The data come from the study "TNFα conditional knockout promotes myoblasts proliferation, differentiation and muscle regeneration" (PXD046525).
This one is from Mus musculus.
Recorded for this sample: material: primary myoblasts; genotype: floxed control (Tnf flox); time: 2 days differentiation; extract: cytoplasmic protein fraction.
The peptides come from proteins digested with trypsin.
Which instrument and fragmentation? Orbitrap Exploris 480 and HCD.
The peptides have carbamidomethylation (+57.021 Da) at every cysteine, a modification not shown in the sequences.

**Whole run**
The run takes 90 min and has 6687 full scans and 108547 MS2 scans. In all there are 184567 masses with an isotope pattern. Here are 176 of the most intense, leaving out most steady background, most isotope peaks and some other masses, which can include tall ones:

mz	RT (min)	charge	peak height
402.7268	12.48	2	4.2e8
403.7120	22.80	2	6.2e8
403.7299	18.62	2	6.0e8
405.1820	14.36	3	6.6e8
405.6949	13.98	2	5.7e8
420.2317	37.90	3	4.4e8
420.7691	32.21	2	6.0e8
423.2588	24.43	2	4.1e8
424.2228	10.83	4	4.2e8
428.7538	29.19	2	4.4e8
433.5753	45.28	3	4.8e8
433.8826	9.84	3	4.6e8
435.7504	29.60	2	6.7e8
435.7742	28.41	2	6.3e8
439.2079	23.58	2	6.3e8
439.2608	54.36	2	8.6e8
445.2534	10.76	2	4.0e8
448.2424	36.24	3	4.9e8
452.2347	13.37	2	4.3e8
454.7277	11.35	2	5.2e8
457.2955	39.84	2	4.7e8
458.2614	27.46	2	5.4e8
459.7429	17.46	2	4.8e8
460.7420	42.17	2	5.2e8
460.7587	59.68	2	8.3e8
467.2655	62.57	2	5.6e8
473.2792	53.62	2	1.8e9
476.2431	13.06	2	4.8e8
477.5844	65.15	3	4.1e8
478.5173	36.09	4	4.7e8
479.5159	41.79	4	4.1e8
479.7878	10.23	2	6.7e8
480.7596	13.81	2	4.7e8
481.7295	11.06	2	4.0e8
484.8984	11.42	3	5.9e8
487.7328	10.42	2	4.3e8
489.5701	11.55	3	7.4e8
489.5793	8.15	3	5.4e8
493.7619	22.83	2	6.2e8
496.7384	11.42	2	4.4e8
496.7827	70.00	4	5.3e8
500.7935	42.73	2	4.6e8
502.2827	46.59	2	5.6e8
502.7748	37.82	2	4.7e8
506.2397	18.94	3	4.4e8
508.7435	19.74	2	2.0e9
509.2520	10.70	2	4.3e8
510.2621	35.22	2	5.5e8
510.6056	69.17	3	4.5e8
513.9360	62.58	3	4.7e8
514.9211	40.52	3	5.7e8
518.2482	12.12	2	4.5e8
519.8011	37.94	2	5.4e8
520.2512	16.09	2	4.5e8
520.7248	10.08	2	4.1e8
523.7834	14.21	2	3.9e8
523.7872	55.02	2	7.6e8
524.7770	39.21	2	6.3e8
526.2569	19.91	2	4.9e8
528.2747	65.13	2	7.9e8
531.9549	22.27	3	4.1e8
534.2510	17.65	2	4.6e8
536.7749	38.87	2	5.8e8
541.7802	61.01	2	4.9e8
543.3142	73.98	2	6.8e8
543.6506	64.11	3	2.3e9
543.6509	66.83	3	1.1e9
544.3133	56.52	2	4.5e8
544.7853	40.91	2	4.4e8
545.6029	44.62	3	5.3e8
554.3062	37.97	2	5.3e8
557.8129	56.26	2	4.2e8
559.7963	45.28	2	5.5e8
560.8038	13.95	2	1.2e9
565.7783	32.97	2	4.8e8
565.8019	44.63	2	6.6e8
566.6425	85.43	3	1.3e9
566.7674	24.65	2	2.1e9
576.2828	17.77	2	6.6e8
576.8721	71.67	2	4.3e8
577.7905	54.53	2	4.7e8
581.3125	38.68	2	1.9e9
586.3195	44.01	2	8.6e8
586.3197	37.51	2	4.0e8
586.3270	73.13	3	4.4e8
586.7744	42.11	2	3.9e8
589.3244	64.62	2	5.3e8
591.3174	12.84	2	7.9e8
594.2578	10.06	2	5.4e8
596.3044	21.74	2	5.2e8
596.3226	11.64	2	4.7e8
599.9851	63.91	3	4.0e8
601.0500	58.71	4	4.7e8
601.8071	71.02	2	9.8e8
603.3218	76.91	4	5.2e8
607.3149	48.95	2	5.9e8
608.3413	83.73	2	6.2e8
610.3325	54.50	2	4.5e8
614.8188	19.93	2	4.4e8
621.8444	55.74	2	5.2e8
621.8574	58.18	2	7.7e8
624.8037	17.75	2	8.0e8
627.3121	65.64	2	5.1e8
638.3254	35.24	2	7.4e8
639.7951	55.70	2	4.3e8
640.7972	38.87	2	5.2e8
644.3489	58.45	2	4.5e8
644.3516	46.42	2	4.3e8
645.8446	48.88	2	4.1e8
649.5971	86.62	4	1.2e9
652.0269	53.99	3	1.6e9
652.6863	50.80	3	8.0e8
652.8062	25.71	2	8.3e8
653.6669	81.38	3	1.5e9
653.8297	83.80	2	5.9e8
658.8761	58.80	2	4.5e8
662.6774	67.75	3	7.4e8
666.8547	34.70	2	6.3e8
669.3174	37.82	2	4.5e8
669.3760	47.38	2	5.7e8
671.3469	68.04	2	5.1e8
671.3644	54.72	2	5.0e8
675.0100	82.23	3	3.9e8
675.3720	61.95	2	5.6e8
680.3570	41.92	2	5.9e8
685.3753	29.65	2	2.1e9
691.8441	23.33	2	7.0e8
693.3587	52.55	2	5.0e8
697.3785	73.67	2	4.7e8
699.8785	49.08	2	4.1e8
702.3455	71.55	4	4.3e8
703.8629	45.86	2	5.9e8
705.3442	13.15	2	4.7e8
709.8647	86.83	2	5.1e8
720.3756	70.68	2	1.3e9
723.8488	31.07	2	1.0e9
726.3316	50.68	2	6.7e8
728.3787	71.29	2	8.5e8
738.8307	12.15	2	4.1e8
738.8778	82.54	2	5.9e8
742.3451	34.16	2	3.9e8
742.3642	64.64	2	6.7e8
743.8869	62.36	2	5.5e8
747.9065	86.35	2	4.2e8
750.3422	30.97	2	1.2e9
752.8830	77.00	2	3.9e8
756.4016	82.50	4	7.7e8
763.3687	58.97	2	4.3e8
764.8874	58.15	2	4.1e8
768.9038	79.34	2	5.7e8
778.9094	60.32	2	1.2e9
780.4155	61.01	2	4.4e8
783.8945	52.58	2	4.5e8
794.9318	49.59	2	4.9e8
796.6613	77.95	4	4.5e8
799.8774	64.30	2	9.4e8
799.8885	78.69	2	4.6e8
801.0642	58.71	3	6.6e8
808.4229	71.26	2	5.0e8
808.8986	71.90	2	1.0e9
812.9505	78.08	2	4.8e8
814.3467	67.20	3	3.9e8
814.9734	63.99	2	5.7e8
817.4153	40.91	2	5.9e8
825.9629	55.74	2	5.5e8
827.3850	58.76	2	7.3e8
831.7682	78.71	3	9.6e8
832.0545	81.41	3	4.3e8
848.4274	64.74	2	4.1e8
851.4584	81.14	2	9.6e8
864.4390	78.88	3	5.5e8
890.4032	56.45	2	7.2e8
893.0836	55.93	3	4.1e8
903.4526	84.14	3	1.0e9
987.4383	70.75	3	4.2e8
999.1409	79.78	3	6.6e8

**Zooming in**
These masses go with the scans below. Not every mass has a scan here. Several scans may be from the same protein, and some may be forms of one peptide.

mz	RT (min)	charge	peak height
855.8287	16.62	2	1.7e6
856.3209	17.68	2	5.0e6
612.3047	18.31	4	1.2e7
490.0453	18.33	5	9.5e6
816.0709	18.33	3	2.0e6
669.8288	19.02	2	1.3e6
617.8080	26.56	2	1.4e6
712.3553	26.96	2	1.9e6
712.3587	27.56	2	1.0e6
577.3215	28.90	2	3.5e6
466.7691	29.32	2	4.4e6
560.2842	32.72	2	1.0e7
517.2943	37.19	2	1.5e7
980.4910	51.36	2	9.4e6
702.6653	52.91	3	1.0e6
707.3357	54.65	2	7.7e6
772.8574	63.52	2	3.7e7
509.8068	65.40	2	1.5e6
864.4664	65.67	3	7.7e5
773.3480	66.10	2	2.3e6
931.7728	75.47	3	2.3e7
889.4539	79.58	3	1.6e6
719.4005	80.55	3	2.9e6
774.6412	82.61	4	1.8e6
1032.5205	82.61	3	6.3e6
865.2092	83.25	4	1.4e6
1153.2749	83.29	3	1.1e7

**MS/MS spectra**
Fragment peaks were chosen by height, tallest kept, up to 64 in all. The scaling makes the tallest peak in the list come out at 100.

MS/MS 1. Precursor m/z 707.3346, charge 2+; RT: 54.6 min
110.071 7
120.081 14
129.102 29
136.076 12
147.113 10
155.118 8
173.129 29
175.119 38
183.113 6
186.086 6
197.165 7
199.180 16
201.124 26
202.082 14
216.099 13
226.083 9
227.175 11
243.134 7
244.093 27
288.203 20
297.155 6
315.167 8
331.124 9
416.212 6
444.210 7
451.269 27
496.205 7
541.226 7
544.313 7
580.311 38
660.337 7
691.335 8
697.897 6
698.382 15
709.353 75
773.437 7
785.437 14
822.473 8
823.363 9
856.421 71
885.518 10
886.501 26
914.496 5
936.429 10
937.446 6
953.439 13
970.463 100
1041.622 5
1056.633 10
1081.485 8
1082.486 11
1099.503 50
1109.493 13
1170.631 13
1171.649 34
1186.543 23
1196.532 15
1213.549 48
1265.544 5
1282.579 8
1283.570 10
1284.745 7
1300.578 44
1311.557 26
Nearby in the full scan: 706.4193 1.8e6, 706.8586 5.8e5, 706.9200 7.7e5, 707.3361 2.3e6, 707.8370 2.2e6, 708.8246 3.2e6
Suggested sequence: LSNENFEEYLR, probability 0.99
Protein: Retinol-binding protein 1 (Rbp1, Q00915)
Identified fragments:
y7 970.463
y5 709.353
y6 856.421
y8 1099.503
y9 1213.549
y10 1300.578
y1 175.119
y4 580.311
a2 173.129
y3 451.269
internal-NE 244.093
b2 201.124
y2 288.203
y9-NH3 1196.532
internal-SN 202.082
Imm-F 120.081
internal-NE-CO 216.099
y7-NH3 953.439
Imm-Y 136.076
y8-NH3 1082.486
internal-NE-H2O 226.083
internal-SNE 331.124
b3 315.167
y5-H2O 691.335
y10-H2O 1282.579
b4 444.210
b5-NH3 541.226
b2-H2O 183.113
b3-H2O 297.155
a4 416.212

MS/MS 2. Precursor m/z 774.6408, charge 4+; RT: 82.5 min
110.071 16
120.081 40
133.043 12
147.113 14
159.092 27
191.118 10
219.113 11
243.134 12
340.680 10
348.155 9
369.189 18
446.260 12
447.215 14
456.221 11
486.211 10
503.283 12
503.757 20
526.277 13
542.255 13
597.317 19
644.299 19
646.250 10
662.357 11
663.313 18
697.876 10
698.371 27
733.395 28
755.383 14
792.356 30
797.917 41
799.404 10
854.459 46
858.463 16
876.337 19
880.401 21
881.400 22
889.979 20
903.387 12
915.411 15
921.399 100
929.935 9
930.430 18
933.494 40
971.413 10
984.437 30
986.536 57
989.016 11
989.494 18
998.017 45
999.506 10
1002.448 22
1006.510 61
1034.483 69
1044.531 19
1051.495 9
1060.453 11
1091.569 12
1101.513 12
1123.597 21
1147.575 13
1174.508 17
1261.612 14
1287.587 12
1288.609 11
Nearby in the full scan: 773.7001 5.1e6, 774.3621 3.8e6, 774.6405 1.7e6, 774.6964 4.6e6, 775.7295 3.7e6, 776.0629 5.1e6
Suggested sequence: HFLQATGCSVESALEAASLHPAQMLGLEK, probability 0.99
Protein: N-acetylglucosamine-6-phosphate deacetylase (Amdhd2, Q8JZV7)
Identified fragments:
y9 986.536
y16++ 854.459
y19++ 998.017
y15++ 797.917
y18++ 933.494
Imm-F 120.081
b9-H2O 984.437
y14++ 733.395
b9 1002.448
y10 1123.597
y17++ 889.979
b5 597.317
b7-H2O++ 369.189
b18++ 930.430
y19-NH3++ 989.494
Imm-H 110.071
b8 915.411
y1 147.113
b7 755.383
b4 526.277
b10-H2O++ 542.255
Imm-C(cam) 133.043
internal-LE 243.134
y4 446.260
b10 1101.513
y12++ 662.357
y19-H2O++ 989.016
y13++ 697.876
b6-H2O++ 340.680

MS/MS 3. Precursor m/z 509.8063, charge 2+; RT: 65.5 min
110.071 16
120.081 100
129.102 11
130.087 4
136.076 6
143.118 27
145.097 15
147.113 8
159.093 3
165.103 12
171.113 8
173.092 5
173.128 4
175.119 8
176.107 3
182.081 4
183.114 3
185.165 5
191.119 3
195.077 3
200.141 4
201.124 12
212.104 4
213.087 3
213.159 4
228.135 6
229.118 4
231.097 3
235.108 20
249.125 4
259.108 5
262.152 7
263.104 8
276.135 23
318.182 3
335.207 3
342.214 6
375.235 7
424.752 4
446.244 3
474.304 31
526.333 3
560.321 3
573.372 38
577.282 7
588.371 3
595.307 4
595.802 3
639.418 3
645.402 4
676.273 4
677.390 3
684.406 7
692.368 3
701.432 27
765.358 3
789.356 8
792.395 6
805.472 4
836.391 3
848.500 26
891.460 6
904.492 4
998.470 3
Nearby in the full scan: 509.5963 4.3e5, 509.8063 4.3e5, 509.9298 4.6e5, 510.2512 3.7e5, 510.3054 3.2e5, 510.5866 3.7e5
Suggested sequence: GIFQVVISR, probability 0.99
Protein: Sideroflexin-3 (Sfxn3, Q91V61)
Identified fragments:
Imm-F 120.081
y5 573.372
y4 474.304
y6 701.432
a2 143.118
y7 848.500
internal-FQ 276.135
internal-IS 201.124
y1 175.119
b2 171.113
y3 375.235
y6-NH3 684.406
y2 262.152
y6-H2O++ 342.214
internal-QV 228.135
internal-VI-CO 185.165
internal-QV-CO 200.141
internal-IS-CO 173.128
y7++ 424.752
internal-VI 213.159
b4 446.244
internal-IS-H2O 183.114
b3 318.182

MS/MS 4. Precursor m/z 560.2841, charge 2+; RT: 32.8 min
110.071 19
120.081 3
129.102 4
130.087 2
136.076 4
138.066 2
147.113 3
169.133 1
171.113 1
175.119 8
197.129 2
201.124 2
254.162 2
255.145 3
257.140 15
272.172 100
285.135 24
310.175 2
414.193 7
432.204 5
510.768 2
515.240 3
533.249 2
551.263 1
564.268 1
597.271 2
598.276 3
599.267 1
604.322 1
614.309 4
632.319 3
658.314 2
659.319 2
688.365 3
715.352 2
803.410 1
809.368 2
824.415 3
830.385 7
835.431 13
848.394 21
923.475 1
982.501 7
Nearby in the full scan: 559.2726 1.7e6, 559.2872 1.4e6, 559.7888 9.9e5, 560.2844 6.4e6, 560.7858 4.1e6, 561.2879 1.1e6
Suggested sequence: HFFTVTDPR, probability 0.99
Protein: Sideroflexin-3 (Sfxn3, Q91V61) (or a close relative)
Identified fragments:
y2 272.172
b2 285.135
b7 848.394
Imm-H 110.071
a2 257.140
y7 835.431
y1 175.119
y8 982.501
b3-H2O 414.193
b7-H2O 830.385
b3 432.204
b5-H2O 614.309
y2-NH3 255.145
b5 632.319
y6 688.365
Imm-F 120.081
b4-H2O 515.240
b4 533.249
internal-TV 201.124
y2-H2O 254.162
b6-H2O 715.352
a5 604.322

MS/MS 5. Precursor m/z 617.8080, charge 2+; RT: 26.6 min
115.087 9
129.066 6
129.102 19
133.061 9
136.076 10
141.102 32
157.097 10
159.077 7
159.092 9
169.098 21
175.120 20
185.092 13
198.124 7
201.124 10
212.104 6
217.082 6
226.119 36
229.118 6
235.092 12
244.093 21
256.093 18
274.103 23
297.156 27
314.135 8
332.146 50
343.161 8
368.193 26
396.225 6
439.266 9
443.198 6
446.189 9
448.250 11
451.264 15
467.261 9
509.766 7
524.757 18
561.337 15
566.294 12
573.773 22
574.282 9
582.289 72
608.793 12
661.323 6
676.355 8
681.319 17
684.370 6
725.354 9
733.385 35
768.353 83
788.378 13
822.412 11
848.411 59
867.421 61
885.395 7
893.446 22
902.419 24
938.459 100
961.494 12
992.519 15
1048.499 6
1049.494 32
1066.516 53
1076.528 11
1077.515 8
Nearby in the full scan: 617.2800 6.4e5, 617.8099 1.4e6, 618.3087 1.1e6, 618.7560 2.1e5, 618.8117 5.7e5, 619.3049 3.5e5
Suggested sequence: APQAVSDDYIR, probability 0.99
Protein: Myopalladin (Mypn, Q5DTJ9)
Identified fragments:
y8 938.459
y6 768.353
y10++ 582.289
y7 867.421
y9 1066.516
internal-PQ 226.119
a2 141.102
y9-NH3 1049.494
b3 297.156
b4 368.193
y10-NH3++ 573.773
b2 169.098
y1 175.120
y9-H2O++ 524.757
y5 681.319
y3 451.264
y4 566.294
Imm-Y 136.076
a5 439.266
b5 467.261
internal-PQ-CO 198.124
y9-H2O 1048.499
internal-PQAV 396.225
Probably mixed in: ASDLDGDLTATR [z=2] - b2 159.077, b3 274.103, y4 448.250, y5 561.337, y7 733.385, y8 848.411, y9 961.494, y10 1076.528

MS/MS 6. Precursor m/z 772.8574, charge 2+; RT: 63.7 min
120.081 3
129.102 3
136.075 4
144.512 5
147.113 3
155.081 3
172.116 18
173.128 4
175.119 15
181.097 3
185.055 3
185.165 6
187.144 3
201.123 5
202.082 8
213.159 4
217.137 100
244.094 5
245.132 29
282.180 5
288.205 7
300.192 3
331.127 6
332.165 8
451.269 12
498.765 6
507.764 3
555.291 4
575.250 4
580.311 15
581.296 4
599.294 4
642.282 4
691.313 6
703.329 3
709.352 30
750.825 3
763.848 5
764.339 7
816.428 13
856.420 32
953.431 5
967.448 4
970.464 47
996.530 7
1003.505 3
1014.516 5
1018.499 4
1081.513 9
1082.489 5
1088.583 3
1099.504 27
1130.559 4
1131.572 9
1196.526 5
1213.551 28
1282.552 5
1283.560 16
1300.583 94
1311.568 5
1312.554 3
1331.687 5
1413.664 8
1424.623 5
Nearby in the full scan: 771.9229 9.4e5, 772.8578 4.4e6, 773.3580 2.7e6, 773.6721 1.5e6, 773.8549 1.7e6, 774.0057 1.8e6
Against scan 1, this peptide measures about 131.05 Da heavier. Recurring here: that scan's y3, y4, y5, y6, y7, y8, y9 and y10. Shifted by that mass: scan 1's b2 to 332.165 (b3 here), b4 to 575.250 (b5 here).
Suggested sequence: MLSNENFEEYLR, probability 0.99
Protein: Retinol-binding protein 1 (Rbp1, Q00915)
Identified fragments:
a2 217.137
y10 1300.583
y7 970.464
y6 856.420
y5 709.352
b2 245.132
y9 1213.551
y8 1099.504
y10-NH3 1283.560
y4 580.311
y1 175.119
y3 451.269
internal-SN 202.082
y11 1413.664
b3 332.165
y2 288.205
precursor-NH3++ 764.339
internal-SNE 331.127
internal-NE 244.094
y8-NH3 1082.489
y7-NH3 953.431
internal-LS 201.123
precursor-H2O++ 763.848
y9-NH3 1196.526
Imm-Y 136.075
internal-LS-CO 173.128
b5 575.250
y10-NH3++ 642.282
Imm-F 120.081

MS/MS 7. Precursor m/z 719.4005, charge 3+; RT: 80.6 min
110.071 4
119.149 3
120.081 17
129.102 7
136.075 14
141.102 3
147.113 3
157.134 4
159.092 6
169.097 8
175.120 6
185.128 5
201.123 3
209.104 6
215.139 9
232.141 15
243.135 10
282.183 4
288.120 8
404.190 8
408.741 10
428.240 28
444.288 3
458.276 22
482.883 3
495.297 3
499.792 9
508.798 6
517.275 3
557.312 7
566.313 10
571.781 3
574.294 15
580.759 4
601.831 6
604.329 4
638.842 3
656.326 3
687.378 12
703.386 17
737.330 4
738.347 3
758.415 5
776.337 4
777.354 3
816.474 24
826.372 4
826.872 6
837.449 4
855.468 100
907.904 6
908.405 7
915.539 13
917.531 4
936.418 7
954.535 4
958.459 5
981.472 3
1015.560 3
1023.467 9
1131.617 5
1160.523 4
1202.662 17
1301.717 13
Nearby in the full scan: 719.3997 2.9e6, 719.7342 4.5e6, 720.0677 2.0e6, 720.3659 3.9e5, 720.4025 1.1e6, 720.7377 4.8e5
Suggested sequence: AHPQGLVLVTDAVPALGLGN[Deamidated]GR, probability 0.98
Protein: N-acetylglucosamine-6-phosphate deacetylase (Amdhd2, Q8JZV7)
Identified fragments:
y9 855.468
y9++ 428.240
b8 816.474
b9++ 458.276
b7 703.386
b12 1202.662
y2 232.141
y6 574.294
b13 1301.717
b9 915.539
y7 687.378
b11++ 566.313
b8++ 408.741
b10-H2O++ 499.792
internal-TDA 288.120
internal-PA 169.097
y4 404.190
b11-H2O++ 557.312
b2 209.104
b12++ 601.831
y1 175.120
b10++ 508.798
y8 758.415
b11 1131.617
internal-AL 185.128
b6 604.329
y10 954.535
internal-AL-CO 157.134
Imm-H 110.071
internal-PAL 282.183
internal-VT 201.123
internal-PA-CO 141.102
y5 517.275
internal-PQGLV 495.297

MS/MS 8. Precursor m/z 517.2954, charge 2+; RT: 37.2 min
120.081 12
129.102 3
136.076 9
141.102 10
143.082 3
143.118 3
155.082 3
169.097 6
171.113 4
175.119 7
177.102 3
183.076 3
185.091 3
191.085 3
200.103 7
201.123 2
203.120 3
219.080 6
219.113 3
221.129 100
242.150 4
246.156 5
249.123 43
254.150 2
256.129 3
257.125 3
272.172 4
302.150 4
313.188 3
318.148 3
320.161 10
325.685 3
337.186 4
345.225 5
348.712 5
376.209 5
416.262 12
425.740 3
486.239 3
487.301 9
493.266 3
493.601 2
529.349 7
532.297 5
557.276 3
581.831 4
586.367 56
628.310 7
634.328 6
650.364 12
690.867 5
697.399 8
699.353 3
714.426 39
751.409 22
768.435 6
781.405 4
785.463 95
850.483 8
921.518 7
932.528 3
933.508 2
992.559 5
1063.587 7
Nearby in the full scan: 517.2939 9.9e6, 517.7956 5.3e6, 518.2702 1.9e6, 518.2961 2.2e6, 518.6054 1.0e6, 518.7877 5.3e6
Suggested sequence: TFAQGLAVAR, probability 0.99
Protein: Glypican-4 (Gpc4, P51655)
Identified fragments:
a2 221.129
y8 785.463
y6 586.367
b2 249.123
y7 714.426
y4 416.262
Imm-F 120.081
b3 320.161
y7-NH3 697.399
y1 175.119
y5 529.349
internal-AQ 200.103
y8-NH3 768.435
y2 246.156
y3 345.225
b3-H2O 302.150
internal-GLA 242.150
internal-GL 171.113
internal-GL-CO 143.118
y9 932.528
internal-FA 219.113
internal-AQG 257.125
Probably mixed in: APSMVAAAVTYSKPR [z=3] - b2 169.097, b3 256.129, y2 272.172, b5 486.239, y4 487.301, b6 557.276, b7 628.310, y5 650.364, b8 699.353, y6 751.409, y7 850.483, y8 921.518, y9 992.559, y10 1063.587

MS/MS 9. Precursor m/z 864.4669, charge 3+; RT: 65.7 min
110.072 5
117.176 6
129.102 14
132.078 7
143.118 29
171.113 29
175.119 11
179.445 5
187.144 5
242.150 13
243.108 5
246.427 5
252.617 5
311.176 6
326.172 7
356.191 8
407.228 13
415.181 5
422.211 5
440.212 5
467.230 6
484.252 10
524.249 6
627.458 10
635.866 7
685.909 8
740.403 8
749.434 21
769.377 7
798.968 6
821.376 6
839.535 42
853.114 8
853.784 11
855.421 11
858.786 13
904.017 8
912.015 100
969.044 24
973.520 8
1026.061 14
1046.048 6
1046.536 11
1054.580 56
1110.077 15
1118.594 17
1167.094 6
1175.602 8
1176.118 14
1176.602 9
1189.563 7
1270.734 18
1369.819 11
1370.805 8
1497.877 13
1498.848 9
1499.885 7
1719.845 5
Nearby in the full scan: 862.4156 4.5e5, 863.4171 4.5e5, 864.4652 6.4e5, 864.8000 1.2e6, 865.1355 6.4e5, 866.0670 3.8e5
Suggested sequence: GLANQGNNPEVQVDTSKPDILILR, probability 0.99
Protein: Glypican-4 (Gpc4, P51655)
Identified fragments:
y16++ 912.015
y19++ 1054.580
y7 839.535
b2 171.113
a2 143.118
y17++ 969.044
y13++ 749.434
y11 1270.734
y20++ 1118.594
y20-NH3++ 1110.077
y18++ 1026.061
b3 242.150
y13 1497.877
precursor-NH3+++ 858.786
y1 175.119
y12 1369.819
y5 627.458
b5 484.252
b4 356.191
y11++ 635.866
internal-PEV 326.172
b6-NH3 524.249
y14++ 798.968
b5-NH3 467.230
y21-NH3++ 1167.094
y19-NH3++ 1046.048
internal-NQ 243.108
internal-NPEV 440.212

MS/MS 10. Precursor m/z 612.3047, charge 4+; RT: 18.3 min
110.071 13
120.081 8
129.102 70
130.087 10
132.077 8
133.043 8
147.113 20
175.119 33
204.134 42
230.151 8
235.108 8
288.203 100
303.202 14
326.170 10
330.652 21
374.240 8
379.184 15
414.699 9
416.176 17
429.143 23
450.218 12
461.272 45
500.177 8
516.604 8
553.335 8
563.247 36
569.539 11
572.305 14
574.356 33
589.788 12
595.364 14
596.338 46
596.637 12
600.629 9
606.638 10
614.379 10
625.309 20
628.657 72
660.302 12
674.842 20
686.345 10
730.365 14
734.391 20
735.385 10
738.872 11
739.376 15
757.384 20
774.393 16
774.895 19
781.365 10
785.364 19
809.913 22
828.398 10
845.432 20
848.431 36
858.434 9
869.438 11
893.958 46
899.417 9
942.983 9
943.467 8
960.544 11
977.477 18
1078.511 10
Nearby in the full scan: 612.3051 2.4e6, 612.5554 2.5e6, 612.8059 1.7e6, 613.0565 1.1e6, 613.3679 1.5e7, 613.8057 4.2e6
Suggested sequence: GDKDFPPAAAQVAHQKPHASMDK, probability 0.99
Protein: Death-associated protein 1 (Dap, Q91XC8)
Identified fragments:
y18+++ 628.657
y1-H2O 129.102
y17++ 893.958
b5 563.247
y15++ 809.913
b6++ 330.652
y16++ 845.432
y1 147.113
y11++ 625.309
y12++ 674.842
y7 785.364
y14++ isotope 774.895
b4 416.176
y14++ 774.393
y13++ isotope 739.376
b7++ 379.184
y13-NH3++ 730.365
Imm-H 110.071
b9++ 450.218
b6 660.302
y10++ 589.788
y13++ 738.872
y1-NH3 130.087
b8 828.398
b8++ 414.699
b9 899.417
y14+++ 516.604
Imm-F 120.081

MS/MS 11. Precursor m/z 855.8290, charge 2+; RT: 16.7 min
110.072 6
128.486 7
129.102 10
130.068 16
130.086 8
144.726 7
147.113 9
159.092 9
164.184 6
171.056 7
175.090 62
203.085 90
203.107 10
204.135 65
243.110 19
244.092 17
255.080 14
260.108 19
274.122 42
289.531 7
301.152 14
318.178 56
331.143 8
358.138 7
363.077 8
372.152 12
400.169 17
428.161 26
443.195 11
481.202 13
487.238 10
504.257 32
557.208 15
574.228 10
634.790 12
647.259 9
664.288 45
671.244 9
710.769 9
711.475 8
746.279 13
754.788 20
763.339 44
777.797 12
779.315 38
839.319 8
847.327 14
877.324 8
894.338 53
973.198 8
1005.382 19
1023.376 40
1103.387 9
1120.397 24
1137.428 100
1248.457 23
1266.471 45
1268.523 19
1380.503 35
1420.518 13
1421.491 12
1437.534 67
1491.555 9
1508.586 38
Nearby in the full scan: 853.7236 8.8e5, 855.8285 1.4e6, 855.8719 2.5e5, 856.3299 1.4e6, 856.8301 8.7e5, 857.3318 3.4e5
Suggested sequence: MAAGNENEDDCWNGK, probability 0.99
Protein: Glypican-4 (Gpc4, P51655)
Identified fragments:
y9 1137.428
b2 203.085
y12 1437.534
y2 204.135
a2 175.090
y3 318.178
y7 894.338
y5 664.288
y10 1266.471
b3 274.122
y8 1023.376
y13 1508.586
y6 779.315
y11 1380.503
y4 504.257
b5-NH3 428.161
y9-NH3 1120.397
y10-H2O 1248.457
y13++ 754.788
y8-H2O 1005.382
internal-AGN 243.110
internal-NE 244.092
b6-NH3 557.208
y3-NH3 301.152
y13-NH3++ 746.279
y12-NH3 1420.518
internal-AGNE 372.152
y1-H2O 129.102
b6 574.228
y13-NH3 1491.555
y1 147.113
y5-NH3 647.259
b7-NH3 671.244
Imm-W 159.092
b4 331.143
y7-NH3 877.324
y1-NH3 130.086
internal-NEN 358.138

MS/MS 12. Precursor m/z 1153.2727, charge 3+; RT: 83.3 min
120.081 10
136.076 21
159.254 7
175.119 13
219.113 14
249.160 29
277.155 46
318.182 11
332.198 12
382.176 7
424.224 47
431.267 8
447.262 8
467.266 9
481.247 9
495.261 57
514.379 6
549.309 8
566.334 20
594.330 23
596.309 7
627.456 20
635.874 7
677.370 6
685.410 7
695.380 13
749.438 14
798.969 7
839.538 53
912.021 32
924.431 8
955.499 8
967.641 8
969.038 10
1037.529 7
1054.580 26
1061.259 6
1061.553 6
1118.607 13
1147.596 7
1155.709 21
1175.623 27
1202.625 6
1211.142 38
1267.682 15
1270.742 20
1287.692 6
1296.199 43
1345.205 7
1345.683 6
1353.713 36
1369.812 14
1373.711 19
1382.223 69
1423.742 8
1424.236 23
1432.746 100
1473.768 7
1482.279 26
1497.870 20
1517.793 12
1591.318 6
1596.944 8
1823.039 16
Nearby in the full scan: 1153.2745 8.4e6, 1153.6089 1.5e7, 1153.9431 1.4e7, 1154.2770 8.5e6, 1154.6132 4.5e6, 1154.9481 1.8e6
Relative to scan 9, this peptide measures about 866.42 Da heavier. The peaks in common include scan 9's y12, y13, y13++, y14++, y16++, y17++, y19++ and y20++. Shifted by that mass: scan 9's b2 to 1037.529 (b10 here).
Suggested sequence: YLFAVTGN[Deamidated]GLANQGNNPEVQVDTSKPDILILR, probability 0.98
Protein: Glypican-4 (Gpc4, P51655)
Identified fragments:
y27++ 1432.746
y26++ 1382.223
b4 495.261
y7 839.538
b3 424.224
b2 277.155
y24++ 1296.199
y22++ 1211.142
y25++ 1353.713
y16++ 912.021
a2 249.160
y21++ 1175.623
y19++ 1054.580
y28++ 1482.279
b5 594.330
y27-NH3++ 1424.236
Imm-Y 136.076
y10 1155.709
y13 1497.870
a5 566.334
y5 627.456
y11 1270.742
y26-NH3++ 1373.711
y16 1823.039
y23++ 1267.682
y12 1369.812
internal-FA 219.113
y13++ 749.438
y1 175.119
b6 695.380
y20++ 1118.607
y29++ 1517.793
internal-LFA 332.198
internal-FAV 318.182
y17++ 969.038
Imm-F 120.081
a4 467.266
internal-LFAV 431.267
y27-H2O++ 1423.742
y8 967.641
y14 1596.944
y11++ 635.874
y14++ 798.969
y12++ 685.410
b10 1037.529
precursor-NH3+++ 1147.596
y25-NH3++ 1345.205
y28-NH3++ 1473.768
y30++ 1591.318
b6-H2O 677.370
y4 514.379
y24-NH3++ 1287.692
y22-NH3++ 1202.625

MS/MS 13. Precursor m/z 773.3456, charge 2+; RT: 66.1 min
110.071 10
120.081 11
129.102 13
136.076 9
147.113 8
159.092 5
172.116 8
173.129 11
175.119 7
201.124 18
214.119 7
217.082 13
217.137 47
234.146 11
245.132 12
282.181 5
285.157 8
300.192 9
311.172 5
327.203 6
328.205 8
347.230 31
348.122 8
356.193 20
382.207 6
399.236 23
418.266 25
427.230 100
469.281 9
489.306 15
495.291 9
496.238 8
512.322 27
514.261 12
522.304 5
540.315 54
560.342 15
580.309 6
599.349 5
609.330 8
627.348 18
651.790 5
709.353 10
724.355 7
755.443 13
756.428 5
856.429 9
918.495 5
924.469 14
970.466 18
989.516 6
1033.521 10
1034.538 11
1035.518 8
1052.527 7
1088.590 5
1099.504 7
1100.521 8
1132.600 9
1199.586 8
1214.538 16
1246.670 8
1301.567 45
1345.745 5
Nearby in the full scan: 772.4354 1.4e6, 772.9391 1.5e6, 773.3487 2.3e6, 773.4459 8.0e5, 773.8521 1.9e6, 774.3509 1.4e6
Compared with scan 6, the neutral mass is about 0.98 Da heavier. Recurring here: scan 6's b2, y1, y4, y5, y6, y7 and y8. Moved by the same mass: scan 6's y9 to 1214.538, y10 to 1301.567.
Suggested sequence: MLSN[Deamidated]ENFEEYLR, probability 0.90
Protein: Retinol-binding protein 1 (Rbp1, Q00915)
Identified fragments:
a2 217.137
y10 1301.567
y7 970.466
y9 1214.538
b2 245.132
Imm-F 120.081
y5 709.353
y6 856.429
Imm-Y 136.076
y1 175.119
y8 1099.504
y4 580.309

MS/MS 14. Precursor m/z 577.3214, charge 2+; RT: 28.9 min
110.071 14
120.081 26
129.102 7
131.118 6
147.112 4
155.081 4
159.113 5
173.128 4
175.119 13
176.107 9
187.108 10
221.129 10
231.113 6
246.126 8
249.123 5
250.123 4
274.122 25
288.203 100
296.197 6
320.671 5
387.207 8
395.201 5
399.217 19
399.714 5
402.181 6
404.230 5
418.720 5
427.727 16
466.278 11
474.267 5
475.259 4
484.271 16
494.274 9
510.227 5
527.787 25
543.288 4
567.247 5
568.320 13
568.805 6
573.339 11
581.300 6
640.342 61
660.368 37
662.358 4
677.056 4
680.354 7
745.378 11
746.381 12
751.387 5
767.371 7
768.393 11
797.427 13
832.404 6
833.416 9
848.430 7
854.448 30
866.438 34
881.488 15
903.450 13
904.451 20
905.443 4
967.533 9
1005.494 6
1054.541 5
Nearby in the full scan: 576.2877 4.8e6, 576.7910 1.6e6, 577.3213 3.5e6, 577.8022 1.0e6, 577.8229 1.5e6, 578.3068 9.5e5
Suggested sequence: VSLGHSVADLR, probability 0.99
Protein: N-acetylglucosamine-6-phosphate deacetylase (Amdhd2, Q8JZV7)
Identified fragments:
y2 288.203
y6 660.368
b9 866.438
y8 854.448
y10++ 527.787
y7++ 399.217
y9++ 484.271
y8++ 427.727
Imm-H 110.071
y7 797.427
y1 175.119
precursor-H2O++ 568.320
a5 466.278
y5 573.339
b2 187.108
b5 494.274
y9 967.533
b9-H2O 848.430
precursor-NH3++ 568.805
b6 581.300
a2 159.113
y4 474.267
y8-H2O++ 418.720
b7-H2O 662.358
Probably mixed in: ICLQPPPSSR [z=2] - b2 274.122, b3 387.207, y5 543.288, y6 640.342, y8 881.488

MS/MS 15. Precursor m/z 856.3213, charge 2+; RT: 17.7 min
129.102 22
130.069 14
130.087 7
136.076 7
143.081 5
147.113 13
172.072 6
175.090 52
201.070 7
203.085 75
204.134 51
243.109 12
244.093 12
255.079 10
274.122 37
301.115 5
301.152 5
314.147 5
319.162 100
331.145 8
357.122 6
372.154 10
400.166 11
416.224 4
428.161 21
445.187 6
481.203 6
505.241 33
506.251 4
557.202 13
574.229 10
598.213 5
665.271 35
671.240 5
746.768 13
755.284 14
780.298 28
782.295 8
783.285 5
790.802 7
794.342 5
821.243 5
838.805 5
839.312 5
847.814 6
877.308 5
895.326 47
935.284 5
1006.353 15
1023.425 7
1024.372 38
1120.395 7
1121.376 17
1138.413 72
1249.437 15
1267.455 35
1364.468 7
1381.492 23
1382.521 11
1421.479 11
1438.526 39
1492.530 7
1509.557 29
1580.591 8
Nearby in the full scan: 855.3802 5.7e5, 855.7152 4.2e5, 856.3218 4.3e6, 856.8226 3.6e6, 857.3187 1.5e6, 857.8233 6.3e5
Against scan 11, the neutral mass is about 0.98 Da heavier. Shared peaks include that scan's b2, b3, b4, b6, y1 and y2. Shifted by that mass: scan 11's y3 to 319.162, y4 to 505.241, y5 to 665.271, y6 to 780.298, y7 to 895.326.
Suggested sequence: MAAGNENEDDCWN[Deamidated]GK, probability 0.99
Protein: Glypican-4 (Gpc4, P51655)
Identified fragments:
y3 319.162
b2 203.085
y9 1138.413
a2 175.090
y2 204.134
y7 895.326
y12 1438.526
y8 1024.372
b3 274.122
y10 1267.455
y5 665.271
y4 505.241
y13 1509.557
y6 780.298
y11 1381.492
y1-H2O 129.102
b5-NH3 428.161
y9-NH3 1121.376
y10-H2O 1249.437
y8-H2O 1006.353
y13++ 755.284
y1 147.113
b6-NH3 557.202
y13-NH3++ 746.768
internal-AGN 243.109
internal-NE 244.093
internal-AGNE 372.154
b6 574.229
b4 331.145
y14 1580.591
y14-NH3++ 782.295
y1-NH3 130.087
y13-NH3 1492.530
y9-H2O 1120.395
y14++ 790.802
y11-NH3 1364.468
b5 445.187
precursor-NH3++ 847.814
internal-GN 172.072
internal-AA 143.081
internal-GNE 301.115
internal-AAGN 314.147
b7-NH3 671.240
y7-H2O 877.308
y3-H2O 301.152

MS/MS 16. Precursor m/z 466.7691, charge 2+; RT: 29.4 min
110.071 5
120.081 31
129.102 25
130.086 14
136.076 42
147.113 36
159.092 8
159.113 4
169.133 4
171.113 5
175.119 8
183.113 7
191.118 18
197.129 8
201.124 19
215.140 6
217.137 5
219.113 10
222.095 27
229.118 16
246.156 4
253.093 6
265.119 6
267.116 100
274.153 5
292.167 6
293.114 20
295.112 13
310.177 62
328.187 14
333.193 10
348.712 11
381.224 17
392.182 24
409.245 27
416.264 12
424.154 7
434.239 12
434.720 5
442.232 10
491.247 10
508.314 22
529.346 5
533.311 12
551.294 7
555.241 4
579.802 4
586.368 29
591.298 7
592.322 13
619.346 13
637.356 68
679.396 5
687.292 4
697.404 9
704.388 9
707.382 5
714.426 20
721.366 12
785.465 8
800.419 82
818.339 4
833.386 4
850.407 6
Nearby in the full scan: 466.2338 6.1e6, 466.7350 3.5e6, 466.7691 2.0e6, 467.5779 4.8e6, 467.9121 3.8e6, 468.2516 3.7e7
Relative to scan 8, the neutral mass is about 101.05 Da lighter. Recurring here: scan 8's y1, y2, y4, y5, y6, y7 and y8. Shifted by that mass: that scan's b3 to 219.113 (b2 here).
Suggested sequence: FAQGLAVAR, probability 0.90
Protein: Glypican-4 (Gpc4, P51655)
Identified fragments:
Imm-F 120.081
y6 586.368
y7 714.426
a2 191.118
y4 416.264
b2 219.113
y7-NH3 697.404
y1 175.119
y8 785.465
y5 529.346
y2 246.156

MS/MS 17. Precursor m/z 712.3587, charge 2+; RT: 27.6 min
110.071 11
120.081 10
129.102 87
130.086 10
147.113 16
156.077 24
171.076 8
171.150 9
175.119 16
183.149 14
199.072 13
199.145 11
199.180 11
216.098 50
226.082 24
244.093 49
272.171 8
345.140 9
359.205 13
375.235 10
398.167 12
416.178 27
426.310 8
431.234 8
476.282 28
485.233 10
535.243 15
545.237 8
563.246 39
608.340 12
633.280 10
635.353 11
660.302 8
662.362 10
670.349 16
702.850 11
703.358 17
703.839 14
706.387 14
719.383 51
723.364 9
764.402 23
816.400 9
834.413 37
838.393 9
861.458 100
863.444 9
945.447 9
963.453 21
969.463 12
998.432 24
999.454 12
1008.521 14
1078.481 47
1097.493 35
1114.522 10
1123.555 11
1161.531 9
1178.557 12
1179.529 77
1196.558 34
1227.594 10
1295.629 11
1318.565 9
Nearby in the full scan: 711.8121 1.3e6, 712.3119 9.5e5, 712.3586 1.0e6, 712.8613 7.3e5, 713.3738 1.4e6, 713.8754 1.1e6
Relative to scan 10, this peptide measures about 1022.49 Da lighter. The peaks in common include that scan's b4, b5 and b6.
Suggested sequence: GDKDFPPAAAQVAH, probability 0.60 / anything else, probability 0.40
Protein: Death-associated protein 1 (Dap, Q91XC8), if the peptide is right
Identified fragments:
y9 861.458
b5 563.246
b4 416.178
y1 156.077
y8 764.402
y10 1008.521
precursor-NH3++ 703.839
b4-H2O 398.167
Imm-H 110.071
y11 1123.555
Imm-F 120.081
b5-H2O 545.237
y9++ 431.234
b6 660.302

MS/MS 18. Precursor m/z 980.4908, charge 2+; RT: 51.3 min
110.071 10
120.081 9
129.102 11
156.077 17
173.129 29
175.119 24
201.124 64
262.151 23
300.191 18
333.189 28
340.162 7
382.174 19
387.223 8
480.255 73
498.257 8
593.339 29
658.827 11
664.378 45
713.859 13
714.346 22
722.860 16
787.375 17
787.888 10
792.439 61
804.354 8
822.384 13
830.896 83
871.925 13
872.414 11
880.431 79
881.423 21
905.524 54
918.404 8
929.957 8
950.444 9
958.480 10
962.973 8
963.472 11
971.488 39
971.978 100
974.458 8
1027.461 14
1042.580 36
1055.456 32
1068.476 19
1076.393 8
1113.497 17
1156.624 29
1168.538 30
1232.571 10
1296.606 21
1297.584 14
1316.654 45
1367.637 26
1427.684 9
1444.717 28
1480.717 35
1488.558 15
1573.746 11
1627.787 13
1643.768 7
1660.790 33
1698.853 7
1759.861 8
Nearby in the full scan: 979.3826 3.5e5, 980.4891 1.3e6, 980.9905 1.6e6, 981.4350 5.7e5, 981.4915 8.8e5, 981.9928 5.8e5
Suggested sequence: TVVSEQCNHLQAIFASR, probability 0.99
Protein: Glypican-4 (Gpc4, P51655)
Identified fragments:
precursor-NH3++ 971.978
y14++ 830.896
y15++ 880.431
y4 480.255
b2 201.124
y7 792.439
y8 905.524
y11 1316.654
y6 664.378
precursor-H2O++ 971.488
y9 1042.580
b13 1480.717
y14 1660.790
b9 1055.456
b10 1168.538
y5 593.339
a2 173.129
y10 1156.624
y12 1444.717
y3 333.189
b12 1367.637
y1 175.119
y2 262.151
y12-NH3++ 714.346
b11 1296.606
b3 300.191
y13++ 787.375
y12++ 722.860
a9 1027.461
y14-NH3++ 822.384
b14 1627.787
y12-H2O++ 713.859
y15-NH3++ 871.925
y11++ 658.827
y13 1573.746
Imm-H 110.071
y12-NH3 1427.684
Imm-F 120.081
b5-H2O 498.257
b8 918.404
y15 1759.861
b4 387.223
y16++ 929.957
b7 804.354
y14-NH3 1643.768

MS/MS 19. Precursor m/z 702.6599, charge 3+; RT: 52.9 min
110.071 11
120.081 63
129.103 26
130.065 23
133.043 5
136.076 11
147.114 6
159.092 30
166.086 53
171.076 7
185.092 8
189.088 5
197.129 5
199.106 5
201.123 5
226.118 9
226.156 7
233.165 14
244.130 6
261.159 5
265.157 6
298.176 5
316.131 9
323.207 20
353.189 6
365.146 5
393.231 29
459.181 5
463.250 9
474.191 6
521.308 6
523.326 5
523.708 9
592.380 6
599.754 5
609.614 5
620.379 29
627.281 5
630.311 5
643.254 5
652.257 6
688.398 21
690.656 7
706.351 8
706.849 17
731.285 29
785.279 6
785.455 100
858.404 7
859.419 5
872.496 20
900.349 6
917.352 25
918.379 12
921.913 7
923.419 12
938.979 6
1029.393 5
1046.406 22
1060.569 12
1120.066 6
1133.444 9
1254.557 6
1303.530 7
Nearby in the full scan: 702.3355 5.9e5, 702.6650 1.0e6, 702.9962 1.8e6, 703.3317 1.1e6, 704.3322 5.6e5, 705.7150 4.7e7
Suggested sequence: DKDDQEWESTSPPKPTVF, probability 0.99
Protein: Death-associated protein 1 (Dap, Q91XC8)
Identified fragments:
y7 785.455
Imm-F 120.081
y1 166.086
Imm-W 159.092
y7++ 393.231
internal-PPKPTV 620.379
b6 731.285
b7 917.352
b8 1046.406
y6 688.398
internal-PPK 323.207
y8 872.496
y16-NH3++ 923.419
y10 1060.569
y4 463.250
internal-EW 316.131
b9 1133.444
b8++ 523.708
b2-H2O 226.118
internal-SP 185.092
b11-H2O 1303.530
internal-PK 226.156
b3-H2O++ 171.076
b11-H2O++ 652.257
b4 474.191
internal-PPKPT 521.308
b7-NH3 900.349
y2 265.157
b2 244.130
b7++ 459.181
internal-PTV 298.176
internal-PKPTV 523.326
b8-NH3 1029.393
internal-PT 199.106
internal-TV 201.123
internal-ST 189.088

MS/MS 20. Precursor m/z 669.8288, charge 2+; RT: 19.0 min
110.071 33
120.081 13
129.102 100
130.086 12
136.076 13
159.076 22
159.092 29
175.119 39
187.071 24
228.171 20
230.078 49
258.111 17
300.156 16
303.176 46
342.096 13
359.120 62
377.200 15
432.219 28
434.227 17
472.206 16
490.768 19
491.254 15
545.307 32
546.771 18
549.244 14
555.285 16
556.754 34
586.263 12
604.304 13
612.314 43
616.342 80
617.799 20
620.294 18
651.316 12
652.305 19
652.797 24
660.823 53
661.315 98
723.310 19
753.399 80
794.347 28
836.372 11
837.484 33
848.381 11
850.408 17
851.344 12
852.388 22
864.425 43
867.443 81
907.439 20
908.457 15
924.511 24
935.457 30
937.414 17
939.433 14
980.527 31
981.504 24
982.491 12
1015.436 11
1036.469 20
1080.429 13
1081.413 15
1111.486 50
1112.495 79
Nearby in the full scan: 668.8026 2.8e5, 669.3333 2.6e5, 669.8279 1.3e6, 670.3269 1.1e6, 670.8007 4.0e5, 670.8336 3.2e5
Suggested sequence: DNELNHAIEQR, probability 0.90
Protein: Myopalladin (Mypn, Q5DTJ9)
Identified fragments:
precursor-NH3++ 661.315
y7 867.443
y5 616.342
y6 753.399
b3 359.120
precursor-H2O++ 660.823
b2 230.078
y2 303.176
y10++ 612.314
y1 175.119
Imm-H 110.071
y4 545.307
y8 980.527
y3 432.219
b7 794.347
b8 907.439
b9 1036.469
b6 723.310
y8++ 490.768
y9-NH3++ 546.771
internal-EQ 258.111
y7++ 434.227
y7-NH3 850.408
y5-NH3++ 300.156
b4 472.206
y9++ 555.285
y6++ 377.200
b3-NH3 342.096

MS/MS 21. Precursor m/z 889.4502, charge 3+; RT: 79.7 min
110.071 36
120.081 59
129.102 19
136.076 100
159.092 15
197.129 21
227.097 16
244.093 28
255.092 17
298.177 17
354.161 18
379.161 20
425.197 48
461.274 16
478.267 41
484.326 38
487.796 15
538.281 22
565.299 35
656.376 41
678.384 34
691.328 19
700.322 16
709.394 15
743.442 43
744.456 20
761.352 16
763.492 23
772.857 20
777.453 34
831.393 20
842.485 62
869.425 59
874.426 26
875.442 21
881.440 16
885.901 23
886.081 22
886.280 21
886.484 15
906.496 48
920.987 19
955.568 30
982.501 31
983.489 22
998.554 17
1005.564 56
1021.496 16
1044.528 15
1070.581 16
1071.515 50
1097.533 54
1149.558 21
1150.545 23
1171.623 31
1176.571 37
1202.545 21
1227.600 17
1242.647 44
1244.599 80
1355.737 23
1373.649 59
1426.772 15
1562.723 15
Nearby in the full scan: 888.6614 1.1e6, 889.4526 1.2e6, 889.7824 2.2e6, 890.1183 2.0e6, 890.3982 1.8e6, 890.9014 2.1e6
Suggested sequence: TDGSFVVHDIPSGSYVVEVISPAYK, probability 0.90
Protein: Endoplasmic reticulum membrane protein complex subunit 7 (Emc7, Q9EP72)
Identified fragments:
Imm-Y 136.076
Imm-F 120.081
y9 1005.564
b10 1071.515
y8 906.496
y4 478.267
Imm-H 110.071
y5 565.299
y7 777.453
y6 678.384
b16++ 831.393
b15-H2O++ 772.857
b14-H2O++ 691.328
y1-H2O 129.102
internal-IPS 298.177
b15 1562.723
Probably mixed in: DAGYEFDICFTSVQK [z=2] - b3 244.093, y4 461.274, y6 709.394, y7 869.425, y8 982.501, y9 1097.533, y10 1244.599, y11 1373.649

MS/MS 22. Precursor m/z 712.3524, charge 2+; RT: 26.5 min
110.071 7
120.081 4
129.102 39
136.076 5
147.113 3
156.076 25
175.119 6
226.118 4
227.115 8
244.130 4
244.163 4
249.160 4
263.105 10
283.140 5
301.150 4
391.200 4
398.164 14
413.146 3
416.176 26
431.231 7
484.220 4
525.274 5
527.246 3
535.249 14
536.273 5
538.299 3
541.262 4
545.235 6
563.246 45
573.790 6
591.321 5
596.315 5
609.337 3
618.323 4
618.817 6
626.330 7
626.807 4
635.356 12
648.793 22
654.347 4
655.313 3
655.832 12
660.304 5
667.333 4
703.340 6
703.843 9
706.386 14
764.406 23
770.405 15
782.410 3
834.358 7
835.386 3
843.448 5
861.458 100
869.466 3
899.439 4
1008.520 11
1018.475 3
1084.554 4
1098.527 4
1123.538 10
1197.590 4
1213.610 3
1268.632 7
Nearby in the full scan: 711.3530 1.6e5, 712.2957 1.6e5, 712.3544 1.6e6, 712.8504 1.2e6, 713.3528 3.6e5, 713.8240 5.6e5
Against scan 10, the neutral mass is about 1022.50 Da lighter. Recurring here: that scan's b4, b5 and b6.
Suggested sequence: GDKDFPPAAAQVAH, probability 0.99
Protein: Death-associated protein 1 (Dap, Q91XC8)
Identified fragments:
y9 861.458
b5 563.246
b4 416.176
y1 156.076
y8 764.406
b4-H2O 398.164
a5 535.249
y10 1008.520
y11 1123.538
internal-DF 263.105
precursor-NH3++ 703.843
y2 227.115
y9++ 431.231
Imm-H 110.071
b13 1268.632
y12++ 626.330
b5-H2O 545.235
precursor-H2O++ 703.340
b3-H2O 283.140
y5 525.274
b6 660.304
y6 596.315
b11-NH3++ 541.262
internal-KDF 391.200
internal-DK 244.130
b3 301.150
b11 1098.527
Imm-F 120.081
b12 1197.590
b9 899.439
internal-PAAAQV 538.299

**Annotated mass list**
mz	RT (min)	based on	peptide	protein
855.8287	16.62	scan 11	MAAGNENEDDCWNGK	Gpc4
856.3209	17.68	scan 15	MAAGNENEDDCWN[Deamidated]GK	Gpc4
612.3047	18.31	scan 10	GDKDFPPAAAQVAHQKPHASMDK	Dap
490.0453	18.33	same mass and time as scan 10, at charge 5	GDKDFPPAAAQVAHQKPHASMDK	Dap
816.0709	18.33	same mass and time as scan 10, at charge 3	GDKDFPPAAAQVAHQKPHASMDK	Dap
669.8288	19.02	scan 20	DNELNHAIEQR	Mypn
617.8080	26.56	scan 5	APQAVSDDYIR	Mypn
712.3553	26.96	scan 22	GDKDFPPAAAQVAH	Dap
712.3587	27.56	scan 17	GDKDFPPAAAQVAH (uncertain)	Dap, if the peptide is right
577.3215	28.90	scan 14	VSLGHSVADLR	Amdhd2
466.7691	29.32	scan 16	FAQGLAVAR	Gpc4
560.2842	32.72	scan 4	HFFTVTDPR	Sfxn3 (or a close relative)
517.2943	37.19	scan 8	TFAQGLAVAR	Gpc4
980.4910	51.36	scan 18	TVVSEQCNHLQAIFASR	Gpc4
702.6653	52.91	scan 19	DKDDQEWESTSPPKPTVF	Dap
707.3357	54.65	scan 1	LSNENFEEYLR	Rbp1
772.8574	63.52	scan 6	MLSNENFEEYLR	Rbp1
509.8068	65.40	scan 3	GIFQVVISR	Sfxn3
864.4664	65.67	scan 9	GLANQGNNPEVQVDTSKPDILILR	Gpc4
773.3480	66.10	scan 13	MLSN[Deamidated]ENFEEYLR	Rbp1
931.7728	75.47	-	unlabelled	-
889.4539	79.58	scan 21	TDGSFVVHDIPSGSYVVEVISPAYK	Emc7
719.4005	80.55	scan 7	AHPQGLVLVTDAVPALGLGN[Deamidated]GR	Amdhd2
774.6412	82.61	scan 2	HFLQATGCSVESALEAASLHPAQMLGLEK	Amdhd2
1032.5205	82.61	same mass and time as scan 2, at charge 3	HFLQATGCSVESALEAASLHPAQMLGLEK	Amdhd2
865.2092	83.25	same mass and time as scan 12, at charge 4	YLFAVTGN[Deamidated]GLANQGNNPEVQVDTSKPDILILR	Gpc4
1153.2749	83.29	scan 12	YLFAVTGN[Deamidated]GLANQGNNPEVQVDTSKPDILILR	Gpc4

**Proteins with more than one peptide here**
- Scans 1, 6 and 13: 2 peptides of Retinol-binding protein 1 (Rbp1, Q00915). These scans cover residues 11-22 of its 135 residues.
- Scans 2, 7 and 14: 3 peptides of N-acetylglucosamine-6-phosphate deacetylase (Amdhd2, Q8JZV7). These scans cover residues 207-217, 284-305 and 341-369 of its 409 residues.
- Scans 3 and 4: 2 peptides of Sideroflexin-3 (Sfxn3, Q91V61). These scans cover residues 26-34 and 224-232 of its 321 residues. 1 of the peptides could also come from a close relative.
- Scans 5 and 20: 2 peptides of Myopalladin (Mypn, Q5DTJ9). These scans cover residues 219-229 and 863-873 of its 1315 residues.
- Scans 8, 9, 11, 12, 15, 16 and 18: 6 peptides of Glypican-4 (Gpc4, P51655). These scans cover residues 85-101, 220-229, 413-427 and 432-463 of its 557 residues.
- Scans 10, 19 and 22: 3 peptides of Death-associated protein 1 (Dap, Q91XC8). These scans cover residues 41-58 and 66-88 of its 102 residues. Scan 17 may belong here too.